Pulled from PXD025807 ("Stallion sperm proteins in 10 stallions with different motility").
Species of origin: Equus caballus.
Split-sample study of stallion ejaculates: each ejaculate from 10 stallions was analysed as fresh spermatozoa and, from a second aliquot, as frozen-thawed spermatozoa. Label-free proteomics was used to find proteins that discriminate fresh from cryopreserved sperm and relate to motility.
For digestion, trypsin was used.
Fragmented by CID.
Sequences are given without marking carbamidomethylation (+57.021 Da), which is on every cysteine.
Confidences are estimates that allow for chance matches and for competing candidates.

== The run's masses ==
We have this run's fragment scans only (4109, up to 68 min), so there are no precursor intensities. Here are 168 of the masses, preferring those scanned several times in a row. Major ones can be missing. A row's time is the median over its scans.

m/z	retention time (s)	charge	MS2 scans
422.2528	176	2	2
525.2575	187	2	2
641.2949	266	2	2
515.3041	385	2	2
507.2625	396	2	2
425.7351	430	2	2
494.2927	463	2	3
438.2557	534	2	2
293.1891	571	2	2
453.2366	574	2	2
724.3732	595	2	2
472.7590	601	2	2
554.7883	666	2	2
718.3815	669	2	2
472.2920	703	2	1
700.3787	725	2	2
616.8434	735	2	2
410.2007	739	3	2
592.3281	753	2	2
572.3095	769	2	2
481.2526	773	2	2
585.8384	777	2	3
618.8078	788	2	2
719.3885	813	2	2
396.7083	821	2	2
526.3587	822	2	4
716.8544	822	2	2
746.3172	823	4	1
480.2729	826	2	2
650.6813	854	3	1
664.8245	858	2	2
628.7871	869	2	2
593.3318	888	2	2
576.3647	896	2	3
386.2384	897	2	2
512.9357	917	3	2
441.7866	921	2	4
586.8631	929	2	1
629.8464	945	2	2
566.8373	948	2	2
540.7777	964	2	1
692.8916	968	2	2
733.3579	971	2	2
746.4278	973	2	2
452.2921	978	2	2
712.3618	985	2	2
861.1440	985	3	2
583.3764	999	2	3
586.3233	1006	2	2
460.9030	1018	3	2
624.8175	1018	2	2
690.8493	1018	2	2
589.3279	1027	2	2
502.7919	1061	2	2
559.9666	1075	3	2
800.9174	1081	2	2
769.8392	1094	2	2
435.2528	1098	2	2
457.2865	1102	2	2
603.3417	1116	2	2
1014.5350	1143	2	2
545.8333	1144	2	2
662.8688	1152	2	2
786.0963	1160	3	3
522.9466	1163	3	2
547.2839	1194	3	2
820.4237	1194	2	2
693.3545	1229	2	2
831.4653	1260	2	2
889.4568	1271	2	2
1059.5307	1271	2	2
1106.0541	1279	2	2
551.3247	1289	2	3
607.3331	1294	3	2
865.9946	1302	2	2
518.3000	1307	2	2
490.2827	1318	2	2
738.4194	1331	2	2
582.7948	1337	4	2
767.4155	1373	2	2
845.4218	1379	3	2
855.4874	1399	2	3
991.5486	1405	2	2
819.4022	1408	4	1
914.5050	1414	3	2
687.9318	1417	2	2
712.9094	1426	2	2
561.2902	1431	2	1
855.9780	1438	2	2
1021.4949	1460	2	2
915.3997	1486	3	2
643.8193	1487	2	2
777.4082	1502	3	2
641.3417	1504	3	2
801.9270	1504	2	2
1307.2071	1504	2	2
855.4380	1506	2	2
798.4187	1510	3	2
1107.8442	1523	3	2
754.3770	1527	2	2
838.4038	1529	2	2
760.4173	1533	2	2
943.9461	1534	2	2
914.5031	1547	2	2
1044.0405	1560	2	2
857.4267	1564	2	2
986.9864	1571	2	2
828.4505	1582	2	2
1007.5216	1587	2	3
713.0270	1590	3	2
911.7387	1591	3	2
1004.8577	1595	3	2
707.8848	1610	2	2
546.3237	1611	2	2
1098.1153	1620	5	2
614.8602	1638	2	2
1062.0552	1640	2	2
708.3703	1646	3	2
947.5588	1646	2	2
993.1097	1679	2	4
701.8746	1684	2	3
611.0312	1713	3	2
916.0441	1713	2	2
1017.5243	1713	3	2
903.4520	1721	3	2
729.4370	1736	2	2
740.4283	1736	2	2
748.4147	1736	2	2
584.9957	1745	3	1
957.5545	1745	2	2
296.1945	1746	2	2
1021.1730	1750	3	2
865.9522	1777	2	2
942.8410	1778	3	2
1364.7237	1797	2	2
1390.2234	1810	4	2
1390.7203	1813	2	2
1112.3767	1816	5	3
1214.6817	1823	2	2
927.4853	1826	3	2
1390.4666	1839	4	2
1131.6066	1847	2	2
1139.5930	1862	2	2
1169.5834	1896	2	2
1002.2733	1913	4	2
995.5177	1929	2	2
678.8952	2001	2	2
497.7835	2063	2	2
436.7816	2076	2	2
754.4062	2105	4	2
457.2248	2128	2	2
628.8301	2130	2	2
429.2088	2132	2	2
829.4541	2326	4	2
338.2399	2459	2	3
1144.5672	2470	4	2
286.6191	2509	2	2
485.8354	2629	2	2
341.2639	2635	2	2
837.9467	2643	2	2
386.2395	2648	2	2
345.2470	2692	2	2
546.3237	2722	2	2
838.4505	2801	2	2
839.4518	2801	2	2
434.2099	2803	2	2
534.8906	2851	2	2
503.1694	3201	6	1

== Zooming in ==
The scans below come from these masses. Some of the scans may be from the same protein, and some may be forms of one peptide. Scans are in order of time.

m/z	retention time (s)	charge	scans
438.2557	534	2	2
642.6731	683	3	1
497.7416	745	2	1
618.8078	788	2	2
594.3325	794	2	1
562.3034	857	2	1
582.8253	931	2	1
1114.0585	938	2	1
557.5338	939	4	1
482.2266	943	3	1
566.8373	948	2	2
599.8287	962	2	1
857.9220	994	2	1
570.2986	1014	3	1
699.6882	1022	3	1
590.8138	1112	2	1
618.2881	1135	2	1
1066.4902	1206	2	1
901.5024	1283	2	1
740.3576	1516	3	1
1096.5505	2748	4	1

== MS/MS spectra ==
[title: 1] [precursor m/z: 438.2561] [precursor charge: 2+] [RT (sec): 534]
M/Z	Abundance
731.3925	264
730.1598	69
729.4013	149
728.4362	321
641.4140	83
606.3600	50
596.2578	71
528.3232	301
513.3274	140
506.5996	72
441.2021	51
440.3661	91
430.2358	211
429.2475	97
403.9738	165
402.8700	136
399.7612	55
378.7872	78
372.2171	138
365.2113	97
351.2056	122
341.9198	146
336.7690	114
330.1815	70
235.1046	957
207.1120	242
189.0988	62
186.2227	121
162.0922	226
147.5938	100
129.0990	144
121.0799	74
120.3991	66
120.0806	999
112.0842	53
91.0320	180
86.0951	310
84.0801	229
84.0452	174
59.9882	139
Ion assignments: y3 +PQK at 372.2171, y4 +R at 528.3232, y5 +I at 641.4140, y6 +S at 728.4362, b2 +FS at 235.1046, b6 at 729.4013, b6 2+ at 365.2113, b3-H2O at 330.1815, a2 at 207.1120, p-H2O 2+ at 429.2475, imm(Q-NH3) at 84.0452, imm(K-NH3) at 84.0801, imm(L/I) at 86.0951, imm(F) at 120.0806
Best match: FSIRPQK
Assignment confidence: almost certain, 98%

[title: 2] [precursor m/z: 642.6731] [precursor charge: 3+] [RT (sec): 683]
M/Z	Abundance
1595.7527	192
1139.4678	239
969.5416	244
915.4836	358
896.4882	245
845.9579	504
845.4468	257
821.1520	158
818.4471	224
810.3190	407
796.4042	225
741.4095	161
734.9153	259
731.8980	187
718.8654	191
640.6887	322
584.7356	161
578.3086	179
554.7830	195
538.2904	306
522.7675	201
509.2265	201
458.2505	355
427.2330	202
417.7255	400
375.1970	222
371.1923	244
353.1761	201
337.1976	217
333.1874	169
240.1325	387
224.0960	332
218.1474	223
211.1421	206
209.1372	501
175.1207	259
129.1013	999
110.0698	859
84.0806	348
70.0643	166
Ion assignments: y2 +AK at 218.1474, y7 at 818.4471, y15 2+ at 845.4468, b10 2+ at 554.7830, y1-H2O at 129.1013, b8-H2O 2+ at 417.7255, a2 at 209.1372, imm(K-NH3) at 84.0806, imm(H) at 110.0698
Best match: HVVQSLSTQQEKETIAK
Assignment confidence: highly likely, 90%

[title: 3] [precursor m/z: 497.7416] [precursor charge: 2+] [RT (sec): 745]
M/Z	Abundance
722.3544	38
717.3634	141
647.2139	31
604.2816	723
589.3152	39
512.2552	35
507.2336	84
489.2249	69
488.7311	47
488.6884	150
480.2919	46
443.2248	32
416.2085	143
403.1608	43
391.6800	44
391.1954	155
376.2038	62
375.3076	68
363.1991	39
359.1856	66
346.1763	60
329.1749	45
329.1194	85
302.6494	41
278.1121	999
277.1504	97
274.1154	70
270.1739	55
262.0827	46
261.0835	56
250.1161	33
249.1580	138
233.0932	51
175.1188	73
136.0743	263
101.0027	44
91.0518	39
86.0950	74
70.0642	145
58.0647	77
Ion assignments: y1 +R at 175.1188, y4 +ACT at 507.2336, y5 +P at 604.2816, y5 2+ at 302.6494, y6 +L at 717.3634, y6 2+ at 359.1856, y7 2+ +N at 416.2085, b2 +YN at 278.1121, b3 +L at 391.1954, b2-NH3 at 261.0835, a2 at 250.1161, a3 at 363.1991, p-H2O 2+ at 488.7311, p-NH3 2+ at 489.2249, internal CT at 262.0827, imm(P) at 70.0642, imm(L/I) at 86.0950, imm(Y) at 136.0743
Best match: YNLPACTR
Assignment confidence: almost certain, 98%

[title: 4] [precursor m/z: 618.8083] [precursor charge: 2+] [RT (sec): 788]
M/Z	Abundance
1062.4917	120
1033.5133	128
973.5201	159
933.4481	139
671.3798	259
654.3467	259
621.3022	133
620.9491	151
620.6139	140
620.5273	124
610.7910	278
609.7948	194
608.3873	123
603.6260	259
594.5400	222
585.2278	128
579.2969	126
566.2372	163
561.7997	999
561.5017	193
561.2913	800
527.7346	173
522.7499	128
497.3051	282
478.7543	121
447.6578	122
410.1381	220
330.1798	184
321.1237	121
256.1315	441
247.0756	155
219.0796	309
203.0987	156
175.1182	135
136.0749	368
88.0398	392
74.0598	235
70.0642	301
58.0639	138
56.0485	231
Ion assignments: y1 +R at 175.1182, y6 at 671.3798, y9 2+ +MYR at 561.2913, b2 +DM at 247.0756, b3 +Y at 410.1381, b4 +R at 566.2372, b9 at 1062.4917, y3-NH3 at 330.1798, y6-NH3 at 654.3467, y8-NH3 at 973.5201, b9-H2O 2+ at 522.7499, a1 at 88.0398, a2 at 219.0796, p-H2O 2+ at 609.7948, imm(P) at 70.0642, imm(T) at 74.0598, imm(Y) at 136.0749
Best match: DMYRPLNATR
Assignment confidence: almost certain, 99%

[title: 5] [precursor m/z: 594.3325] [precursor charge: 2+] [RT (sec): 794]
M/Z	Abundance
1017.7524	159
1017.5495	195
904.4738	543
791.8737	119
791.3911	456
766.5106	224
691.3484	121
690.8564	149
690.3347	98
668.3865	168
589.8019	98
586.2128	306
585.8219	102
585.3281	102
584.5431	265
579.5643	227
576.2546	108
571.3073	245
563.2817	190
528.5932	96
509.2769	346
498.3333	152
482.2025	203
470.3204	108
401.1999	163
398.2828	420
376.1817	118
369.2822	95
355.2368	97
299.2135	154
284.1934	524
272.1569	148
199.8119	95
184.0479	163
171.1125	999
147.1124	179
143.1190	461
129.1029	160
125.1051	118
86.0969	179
Ion assignments: y1 +K at 147.1124, y7 at 690.3347, y8 +T at 791.3911, y9 +L at 904.4738, y10 +L at 1017.5495, y10 2+ at 509.2769, b2 +AV at 171.1125, b3 +L at 284.1934, b5 +LT at 498.3333, y1-H2O at 129.1029, a2 at 143.1190, p-H2O 2+ at 585.3281, p-NH3 2+ at 585.8219, internal LTGE at 401.1999, imm(L/I) at 86.0969
Best match: AVLLTGEQGTAK
Assignment confidence: highly likely, 90%

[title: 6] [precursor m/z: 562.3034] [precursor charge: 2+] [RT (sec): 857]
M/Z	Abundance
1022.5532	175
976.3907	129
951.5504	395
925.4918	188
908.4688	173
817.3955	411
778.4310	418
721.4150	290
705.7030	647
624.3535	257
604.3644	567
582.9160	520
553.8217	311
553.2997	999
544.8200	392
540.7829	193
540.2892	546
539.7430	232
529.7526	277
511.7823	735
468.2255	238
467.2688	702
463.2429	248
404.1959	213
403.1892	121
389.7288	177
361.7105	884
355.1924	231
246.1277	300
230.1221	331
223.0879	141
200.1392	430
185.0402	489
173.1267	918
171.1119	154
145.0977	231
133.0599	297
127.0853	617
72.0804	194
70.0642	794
Ion assignments: y5 at 624.3535, y6 +P at 721.4150, y7 +G at 778.4310, y8 +F at 925.4918, y9 +P at 1022.5532, y9 2+ at 511.7823, y8-NH3 at 908.4688, a2 at 171.1119, p-H2O 2+ at 553.2997, imm(P) at 70.0642, imm(V) at 72.0804
Best match: TPFGPVHVNR
Assignment confidence: almost certain, 99%

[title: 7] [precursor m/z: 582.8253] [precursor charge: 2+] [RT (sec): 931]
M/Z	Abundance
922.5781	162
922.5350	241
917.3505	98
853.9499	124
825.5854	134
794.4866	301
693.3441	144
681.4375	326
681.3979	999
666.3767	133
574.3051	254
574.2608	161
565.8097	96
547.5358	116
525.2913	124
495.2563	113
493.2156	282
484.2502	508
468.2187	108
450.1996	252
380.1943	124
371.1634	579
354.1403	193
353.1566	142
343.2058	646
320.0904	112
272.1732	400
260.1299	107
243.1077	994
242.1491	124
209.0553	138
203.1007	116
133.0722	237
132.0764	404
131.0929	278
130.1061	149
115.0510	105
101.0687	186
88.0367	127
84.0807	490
Ion assignments: nothing assigned
Best match: none found

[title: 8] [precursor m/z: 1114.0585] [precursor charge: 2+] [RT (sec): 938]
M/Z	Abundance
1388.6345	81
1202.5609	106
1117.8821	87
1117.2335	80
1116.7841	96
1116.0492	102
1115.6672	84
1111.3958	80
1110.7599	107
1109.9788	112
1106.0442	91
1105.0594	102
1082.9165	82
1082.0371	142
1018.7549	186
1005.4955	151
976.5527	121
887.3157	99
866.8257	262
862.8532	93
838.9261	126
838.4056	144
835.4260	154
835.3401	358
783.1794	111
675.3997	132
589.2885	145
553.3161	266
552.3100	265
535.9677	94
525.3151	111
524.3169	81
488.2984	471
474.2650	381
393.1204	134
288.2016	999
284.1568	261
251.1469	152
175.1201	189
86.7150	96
Ion assignments: y1 +R at 175.1201, y2 +L at 288.2016, y4 +AD at 474.2650, y5 +D at 589.2885, y14 2+ at 838.4056, b5 at 552.3100, y17-NH3 2+ at 1005.4955, b3-H2O at 284.1568, a5 at 524.3169, p-H2O 2+ at 1105.0594
Best match: LSTLHPIVNHPHYEDADLR
Assignment confidence: highly likely, 90%

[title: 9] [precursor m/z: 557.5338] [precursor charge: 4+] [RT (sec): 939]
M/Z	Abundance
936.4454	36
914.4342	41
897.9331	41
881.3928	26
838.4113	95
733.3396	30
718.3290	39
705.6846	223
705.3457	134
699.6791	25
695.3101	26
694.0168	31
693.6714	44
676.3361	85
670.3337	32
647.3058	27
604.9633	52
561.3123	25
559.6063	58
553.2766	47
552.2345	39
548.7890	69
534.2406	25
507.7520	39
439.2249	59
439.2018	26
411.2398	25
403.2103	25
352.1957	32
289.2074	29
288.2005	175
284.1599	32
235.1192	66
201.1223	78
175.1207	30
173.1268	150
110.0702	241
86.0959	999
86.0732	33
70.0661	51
Same neutral mass as scan 8, at another charge and at about the same time. The peaks in common include scan 8's y1, y2 and y14 2+.
Ion assignments: y1 +R at 175.1207, y2 +L at 288.2005, y6 at 718.3290, y7 +Y at 881.3928, y12 2+ at 733.3396, y14 2+ +PI at 838.4113, y15 3+ +H at 604.9633, y17 3+ +TL at 676.3361, y18 3+ +S at 705.3457, b2 +LS at 201.1223, b17 3+ at 647.3058, y15-H2O 2+ at 897.9331, b3-H2O at 284.1599, a2 at 173.1268, p-NH3 4+ at 553.2766, internal HP at 235.1192, internal TLH at 352.1957, internal STLH at 439.2249, internal PIVNH at 561.3123, imm(P) at 70.0661, imm(L/I) at 86.0959, imm(H) at 110.0702, y18 3+ isotope at 705.6846
Best match: LSTLHPIVNHPHYEDADLR
Assignment confidence: almost certain, 99%

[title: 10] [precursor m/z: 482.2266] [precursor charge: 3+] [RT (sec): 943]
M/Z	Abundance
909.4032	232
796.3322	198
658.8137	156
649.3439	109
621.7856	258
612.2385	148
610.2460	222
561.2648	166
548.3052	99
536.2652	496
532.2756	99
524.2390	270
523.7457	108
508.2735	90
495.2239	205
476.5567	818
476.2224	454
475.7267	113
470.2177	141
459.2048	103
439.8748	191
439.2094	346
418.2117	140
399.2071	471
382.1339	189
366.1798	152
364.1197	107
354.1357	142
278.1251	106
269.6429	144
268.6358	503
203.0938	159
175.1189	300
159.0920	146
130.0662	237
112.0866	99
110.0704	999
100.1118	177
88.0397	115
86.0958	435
Ion assignments: y1 +R at 175.1189, y3 +SH at 399.2071, y4 +H at 536.2652, y4 2+ at 268.6358, y5 +L at 649.3439, y6 2+ +W at 418.2117, y7 2+ +D at 475.7267, y8 2+ +I at 532.2756, y10 3+ +DH at 439.2094, b3 +(ac)-SDH at 382.1339, b4 +I at 495.2239, b5 +D at 610.2460, b6 +W at 796.3322, b7 +L at 909.4032, b8 2+ +H at 523.7457, b3-H2O at 364.1197, a3 at 354.1357, p-H2O 3+ at 476.2224, p-NH3 3+ at 476.5567, imm(L/I) at 86.0958, imm(D) at 88.0397, imm(H) at 110.0704, imm(R-NH3) at 112.0866, imm(W) at 159.0920
Best match: (ac)-SDHIDWLHSHR
Assignment confidence: almost certain, 99%

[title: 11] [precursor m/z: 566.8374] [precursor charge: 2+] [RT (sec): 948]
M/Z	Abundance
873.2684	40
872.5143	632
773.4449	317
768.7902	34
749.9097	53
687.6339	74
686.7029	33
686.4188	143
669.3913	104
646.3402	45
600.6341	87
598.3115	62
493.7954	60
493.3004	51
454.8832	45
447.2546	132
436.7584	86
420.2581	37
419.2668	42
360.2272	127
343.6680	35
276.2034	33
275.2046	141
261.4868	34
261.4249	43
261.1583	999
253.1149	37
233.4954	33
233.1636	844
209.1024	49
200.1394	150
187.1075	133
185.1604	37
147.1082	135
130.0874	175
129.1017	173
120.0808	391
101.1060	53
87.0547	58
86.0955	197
Ion assignments: y2 +KK at 275.2046, y6 at 686.4188, y7 +S at 773.4449, y8 +V at 872.5143, y8 2+ at 436.7584, y9 2+ +I at 493.3004, b2 +FI at 261.1583, b3 +V at 360.2272, b4 +S at 447.2546, b9 2+ at 493.7954, y1-H2O at 129.1017, y1-NH3 at 130.0874, y6-NH3 at 669.3913, a2 at 233.1636, internal VS at 187.1075, imm(L/I) at 86.0955, imm(N) at 87.0547, imm(K) at 101.1060, imm(F) at 120.0808
Best match: FIVSPSNLKK
Assignment confidence: almost certain, 99%

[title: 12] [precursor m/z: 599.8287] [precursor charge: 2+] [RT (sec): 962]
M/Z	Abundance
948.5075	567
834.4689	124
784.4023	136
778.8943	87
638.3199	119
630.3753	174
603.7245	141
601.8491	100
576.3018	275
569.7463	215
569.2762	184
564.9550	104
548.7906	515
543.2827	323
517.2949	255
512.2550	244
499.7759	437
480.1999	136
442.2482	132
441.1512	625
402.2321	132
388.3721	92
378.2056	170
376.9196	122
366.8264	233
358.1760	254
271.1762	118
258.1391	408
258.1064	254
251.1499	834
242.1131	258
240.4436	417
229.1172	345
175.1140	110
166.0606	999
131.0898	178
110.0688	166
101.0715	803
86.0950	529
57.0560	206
Ion assignments: y4 at 517.2949, y5 +I at 630.3753, y7 +FG at 834.4689, y8 +N at 948.5075, y9 2+ +H at 543.2827, b2 +IH at 251.1499, b4 +NF at 512.2550, b5 +G at 569.2762, y2-H2O at 258.1391, imm(L/I) at 86.0950, imm(Q) at 101.0715, imm(H) at 110.0688
Best match: IHNFGIIQEK
Assignment confidence: almost certain, 99%

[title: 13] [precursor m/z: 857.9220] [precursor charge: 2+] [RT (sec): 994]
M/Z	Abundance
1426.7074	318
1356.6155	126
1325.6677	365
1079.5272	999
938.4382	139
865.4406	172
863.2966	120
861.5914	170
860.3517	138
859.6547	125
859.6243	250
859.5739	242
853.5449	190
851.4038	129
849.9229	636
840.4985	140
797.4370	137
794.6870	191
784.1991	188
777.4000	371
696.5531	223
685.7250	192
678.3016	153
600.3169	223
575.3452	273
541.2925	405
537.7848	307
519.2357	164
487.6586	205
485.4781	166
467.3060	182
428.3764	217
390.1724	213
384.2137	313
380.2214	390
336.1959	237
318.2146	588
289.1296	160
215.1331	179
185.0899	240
Ion assignments: y5 at 575.3452, y7 +SD at 777.4000, y10 +SQS at 1079.5272, y12 +FV at 1325.6677, y13 +T at 1426.7074, b2 +CK at 289.1296, b3 +T at 390.1724, b7 at 851.4038, b8 +S at 938.4382, b4-H2O at 519.2357
Best match: CKTFVSQSSDLSSLR
Assignment confidence: highly likely, 90%

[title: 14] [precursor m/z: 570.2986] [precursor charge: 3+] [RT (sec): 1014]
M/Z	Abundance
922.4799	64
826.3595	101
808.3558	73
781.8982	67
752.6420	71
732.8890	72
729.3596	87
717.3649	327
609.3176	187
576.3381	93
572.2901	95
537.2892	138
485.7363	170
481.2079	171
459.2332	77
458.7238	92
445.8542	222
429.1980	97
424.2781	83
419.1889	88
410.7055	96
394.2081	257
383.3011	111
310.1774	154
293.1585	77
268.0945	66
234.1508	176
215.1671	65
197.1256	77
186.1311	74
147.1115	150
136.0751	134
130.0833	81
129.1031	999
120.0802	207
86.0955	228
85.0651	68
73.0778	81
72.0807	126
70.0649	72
Ion assignments: y1 +K at 147.1115, y2 +Y at 310.1774, y5 +ADI at 609.3176, y8 +EAL at 922.4799, y13 2+ at 717.3649, b7 2+ at 394.2081, b8 2+ +E at 458.7238, b14 2+ at 781.8982, y1-H2O at 129.1031, y1-NH3 at 130.0833, b9-NH3 2+ at 485.7363, internal DEAL at 429.1980, imm(P) at 70.0649, imm(L/I) at 86.0955, imm(F) at 120.0802, imm(Y) at 136.0751
Best match: FKGKNPDEALADIYK
Assignment confidence: highly likely, 90%

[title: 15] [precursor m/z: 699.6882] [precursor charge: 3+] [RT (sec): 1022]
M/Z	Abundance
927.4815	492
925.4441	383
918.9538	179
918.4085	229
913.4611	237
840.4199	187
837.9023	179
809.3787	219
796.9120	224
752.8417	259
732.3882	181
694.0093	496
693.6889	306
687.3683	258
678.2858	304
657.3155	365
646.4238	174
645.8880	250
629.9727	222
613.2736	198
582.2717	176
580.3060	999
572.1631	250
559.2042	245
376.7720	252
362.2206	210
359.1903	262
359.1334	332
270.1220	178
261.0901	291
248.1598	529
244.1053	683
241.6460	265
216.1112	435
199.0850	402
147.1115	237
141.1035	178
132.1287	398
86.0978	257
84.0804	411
Ion assignments: y1 +K at 147.1115, y2 +T at 248.1598, y15 3+ at 580.3060, y16 2+ +D at 927.4815, b2 +GW at 244.1053, b3 +D at 359.1334, b16 2+ at 925.4441, y3-H2O at 359.1903, y11-NH3 2+ at 645.8880, y16-NH3 2+ at 918.9538, a2 at 216.1112, p-H2O 3+ at 693.6889, p-NH3 3+ at 694.0093, imm(K-NH3) at 84.0804, imm(L/I) at 86.0978
Best match: GWDAACERPIRPPLTETK
Assignment confidence: about even, 60%

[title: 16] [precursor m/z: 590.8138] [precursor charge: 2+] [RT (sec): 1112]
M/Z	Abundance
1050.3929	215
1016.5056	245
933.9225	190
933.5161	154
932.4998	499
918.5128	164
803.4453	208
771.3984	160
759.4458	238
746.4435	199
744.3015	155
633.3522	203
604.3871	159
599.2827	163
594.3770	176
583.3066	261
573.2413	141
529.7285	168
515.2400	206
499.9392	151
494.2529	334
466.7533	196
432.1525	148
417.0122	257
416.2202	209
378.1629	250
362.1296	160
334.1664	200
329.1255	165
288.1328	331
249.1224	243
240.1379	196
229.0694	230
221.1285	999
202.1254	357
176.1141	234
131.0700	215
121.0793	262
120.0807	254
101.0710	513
Ion assignments: y6 at 633.3522, y7 +L at 746.4435, y9 +EG at 932.4998, y9 2+ at 466.7533, b2 +TF at 249.1224, b3 +E at 378.1629, b10-H2O at 1016.5056, a2 at 221.1285, imm(Q) at 101.0710, imm(F) at 120.0807
Best match: TFEGLSLSQAK
Assignment confidence: highly likely, 90%

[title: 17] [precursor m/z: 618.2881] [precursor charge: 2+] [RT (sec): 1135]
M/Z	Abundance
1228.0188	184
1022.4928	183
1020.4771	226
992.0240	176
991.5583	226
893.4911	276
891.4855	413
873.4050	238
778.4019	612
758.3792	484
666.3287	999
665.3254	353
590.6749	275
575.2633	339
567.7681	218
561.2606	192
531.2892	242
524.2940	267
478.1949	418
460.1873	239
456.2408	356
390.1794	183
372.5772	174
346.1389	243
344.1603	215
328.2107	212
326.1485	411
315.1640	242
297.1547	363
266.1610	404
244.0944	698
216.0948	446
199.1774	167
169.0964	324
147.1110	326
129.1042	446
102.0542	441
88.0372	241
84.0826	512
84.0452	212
Ion assignments: y1 +K at 147.1110, y7 at 758.3792, y8 +D at 873.4050, y9 +F at 1020.4771, y10 2+ +N at 567.7681, b2 +TN at 216.0948, b4 +FD at 478.1949, b3-NH3 at 346.1389, b4-H2O at 460.1873, imm(E-H2O) at 84.0452, imm(E) at 102.0542
Best match: TNFDPAEWGAK
Assignment confidence: almost certain, 99%

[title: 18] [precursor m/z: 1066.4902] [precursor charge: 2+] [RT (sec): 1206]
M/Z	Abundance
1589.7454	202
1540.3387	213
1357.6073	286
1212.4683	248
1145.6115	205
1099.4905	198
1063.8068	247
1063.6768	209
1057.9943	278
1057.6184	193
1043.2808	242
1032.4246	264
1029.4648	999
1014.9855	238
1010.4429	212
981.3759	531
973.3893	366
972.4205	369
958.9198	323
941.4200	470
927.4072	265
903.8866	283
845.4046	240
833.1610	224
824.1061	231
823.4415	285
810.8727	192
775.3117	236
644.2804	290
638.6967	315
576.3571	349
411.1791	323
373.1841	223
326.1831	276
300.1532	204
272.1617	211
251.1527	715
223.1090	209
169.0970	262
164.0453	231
Ion assignments: y3 +HLG at 326.1831, y6 +TGC at 644.2804, y7 +M at 775.3117, y16 2+ at 941.4200, b2 +LH at 251.1527, b3 +C at 411.1791, b13 at 1589.7454, b15 2+ +GC at 903.8866, b16 2+ +H at 972.4205
Best match: LHCSGRPLSYWMTGCHLG
Assignment confidence: highly likely, 90%

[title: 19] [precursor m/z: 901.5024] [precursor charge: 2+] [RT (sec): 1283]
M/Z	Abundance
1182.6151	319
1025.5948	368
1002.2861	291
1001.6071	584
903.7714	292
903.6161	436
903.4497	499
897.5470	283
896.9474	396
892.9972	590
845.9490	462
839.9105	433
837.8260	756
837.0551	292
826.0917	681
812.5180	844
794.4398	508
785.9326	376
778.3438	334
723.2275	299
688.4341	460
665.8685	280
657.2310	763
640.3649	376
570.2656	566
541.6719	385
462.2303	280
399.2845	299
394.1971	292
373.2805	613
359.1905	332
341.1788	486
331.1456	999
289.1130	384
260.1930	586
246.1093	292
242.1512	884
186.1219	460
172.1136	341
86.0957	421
Ion assignments: y2 +LK at 260.1930, y3 +I at 373.2805, y7 at 812.5180, y12 2+ at 665.8685, y15 2+ +GSL at 794.4398, b4 at 359.1905, b9 at 903.4497, y15-NH3 2+ at 785.9326, b4-H2O at 341.1788, p-NH3 2+ at 892.9972, internal TGS at 246.1093, imm(L/I) at 86.0957
Best match: LTGSLSGWTSPKDVILK
Assignment confidence: highly likely, 90%

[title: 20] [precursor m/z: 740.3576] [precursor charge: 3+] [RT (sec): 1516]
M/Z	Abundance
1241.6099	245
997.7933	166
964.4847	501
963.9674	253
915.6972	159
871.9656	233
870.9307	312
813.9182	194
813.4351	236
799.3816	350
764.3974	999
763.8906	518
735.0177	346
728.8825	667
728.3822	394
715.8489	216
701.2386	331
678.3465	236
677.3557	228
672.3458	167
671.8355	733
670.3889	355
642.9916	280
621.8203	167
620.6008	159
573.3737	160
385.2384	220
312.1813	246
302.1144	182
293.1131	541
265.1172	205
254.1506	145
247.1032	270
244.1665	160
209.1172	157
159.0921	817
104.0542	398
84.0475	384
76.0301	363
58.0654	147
Ion assignments: y2 +HR at 312.1813, y5 +FFA at 677.3557, y10 at 1241.6099, y11 2+ +T at 671.8355, y12 2+ +L at 728.3822, y13 2+ +A at 763.8906, y14 2+ +V at 813.4351, y15 2+ +D at 870.9307, y16 2+ +W at 963.9674, y16 3+ at 642.9916, b2 +EY at 293.1131, a2 at 265.1172, imm(W) at 159.0921, y12 2+ isotope at 728.8825
Best match: EYWDVALTVDNHVFFAHR
Assignment confidence: almost certain, 98%

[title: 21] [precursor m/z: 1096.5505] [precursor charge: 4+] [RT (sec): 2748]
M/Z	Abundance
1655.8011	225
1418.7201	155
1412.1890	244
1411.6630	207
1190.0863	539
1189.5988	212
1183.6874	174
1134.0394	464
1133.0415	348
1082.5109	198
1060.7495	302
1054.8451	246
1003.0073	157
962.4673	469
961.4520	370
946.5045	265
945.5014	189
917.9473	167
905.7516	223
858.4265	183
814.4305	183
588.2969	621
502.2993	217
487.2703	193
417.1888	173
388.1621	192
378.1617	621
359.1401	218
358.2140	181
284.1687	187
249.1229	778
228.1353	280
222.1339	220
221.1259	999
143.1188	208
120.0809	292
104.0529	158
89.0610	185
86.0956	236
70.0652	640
Ion assignments: y2 +HK at 284.1687, y15 2+ at 917.9473, y16 2+ +S at 961.4520, y18 2+ +EL at 1082.5109, y19 2+ +T at 1133.0415, y20 2+ +L at 1189.5988, y24 2+ at 1411.6630, y27 3+ +INL at 1054.8451, b2 +TF at 249.1229, b3 +E at 378.1617, b5 +PL at 588.2969, b8 +PFL at 945.5014, a2 at 221.1259, internal CNL at 388.1621, internal LQFI at 502.2993, imm(P) at 70.0652, imm(L/I) at 86.0956, imm(M) at 104.0529, imm(F) at 120.0809, b8 isotope at 946.5045
Best match: TFEPLPFLQFINLGCNLLTELSFGTFQAWHGMQFLHK via the M+1 peak
Assignment confidence: more likely than not, 70%
Also possible: TFEPLPFLQFIN(deam)LGCNLLTELSFGTFQAWHGMQFLHK, less likely, 15%

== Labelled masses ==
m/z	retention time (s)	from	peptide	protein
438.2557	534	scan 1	FSIRPQK	CYB5R2
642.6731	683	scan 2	HVVQSLSTQQEKETIAK	ATP5PB
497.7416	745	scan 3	YNLPACTR	Serine protease inhibitor Kazal-type 1 (F7D216)
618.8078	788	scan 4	DMYRPLNATR	LRRC37A/B like protein 1 C-terminal domain-containing protein (A0A9L0T5T2)
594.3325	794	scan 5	AVLLTGEQGTAK	DNAH8
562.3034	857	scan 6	TPFGPVHVNR	RSPH9
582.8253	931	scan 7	unknown	-
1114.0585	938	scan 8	LSTLHPIVNHPHYEDADLR	DPY19L2
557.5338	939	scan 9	LSTLHPIVNHPHYEDADLR	DPY19L2
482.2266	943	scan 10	(ac)-SDHIDWLHSHR	AKAP4
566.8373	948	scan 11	FIVSPSNLKK	LRRC37A/B like protein 1 C-terminal domain-containing protein (A0A9L0T5T2)
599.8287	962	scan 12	IHNFGIIQEK	ACADVL
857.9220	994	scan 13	CKTFVSQSSDLSSLR	SPACA9
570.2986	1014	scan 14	FKGKNPDEALADIYK	TPPP2
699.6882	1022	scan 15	GWDAACERPIRPPLTETK (uncertain)	HK1, if the peptide is right
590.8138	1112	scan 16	TFEGLSLSQAK	RSPH9
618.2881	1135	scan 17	TNFDPAEWGAK	SPA17
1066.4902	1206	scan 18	LHCSGRPLSYWMTGCHLG	LYZB
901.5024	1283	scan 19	LTGSLSGWTSPKDVILK	ACO2
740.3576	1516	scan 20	EYWDVALTVDNHVFFAHR	BTB domain-containing protein (F7A6Z7)
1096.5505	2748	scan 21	TFEPLPFLQFINLGCNLLTELSFGTFQAWHGMQFLHK via the M+1 peak (modification uncertain)	LRRC37A/B like protein 1 C-terminal domain-containing protein (A0A9L0T5T2)

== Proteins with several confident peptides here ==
- Scans 4, 11 and 21: 3 peptides of LRRC37A/B like protein 1 C-terminal domain-containing protein (LOC100063851, A0A9L0T5T2). These scans cover residues 222-231, 1184-1220 and 1995-2004 of its 2060 residues.
- Scans 6 and 16: 2 peptides of Radial spoke head protein 9 homolog (RSPH9, A0A9L0TK33). These scans cover residues 162-182 of its 416 residues.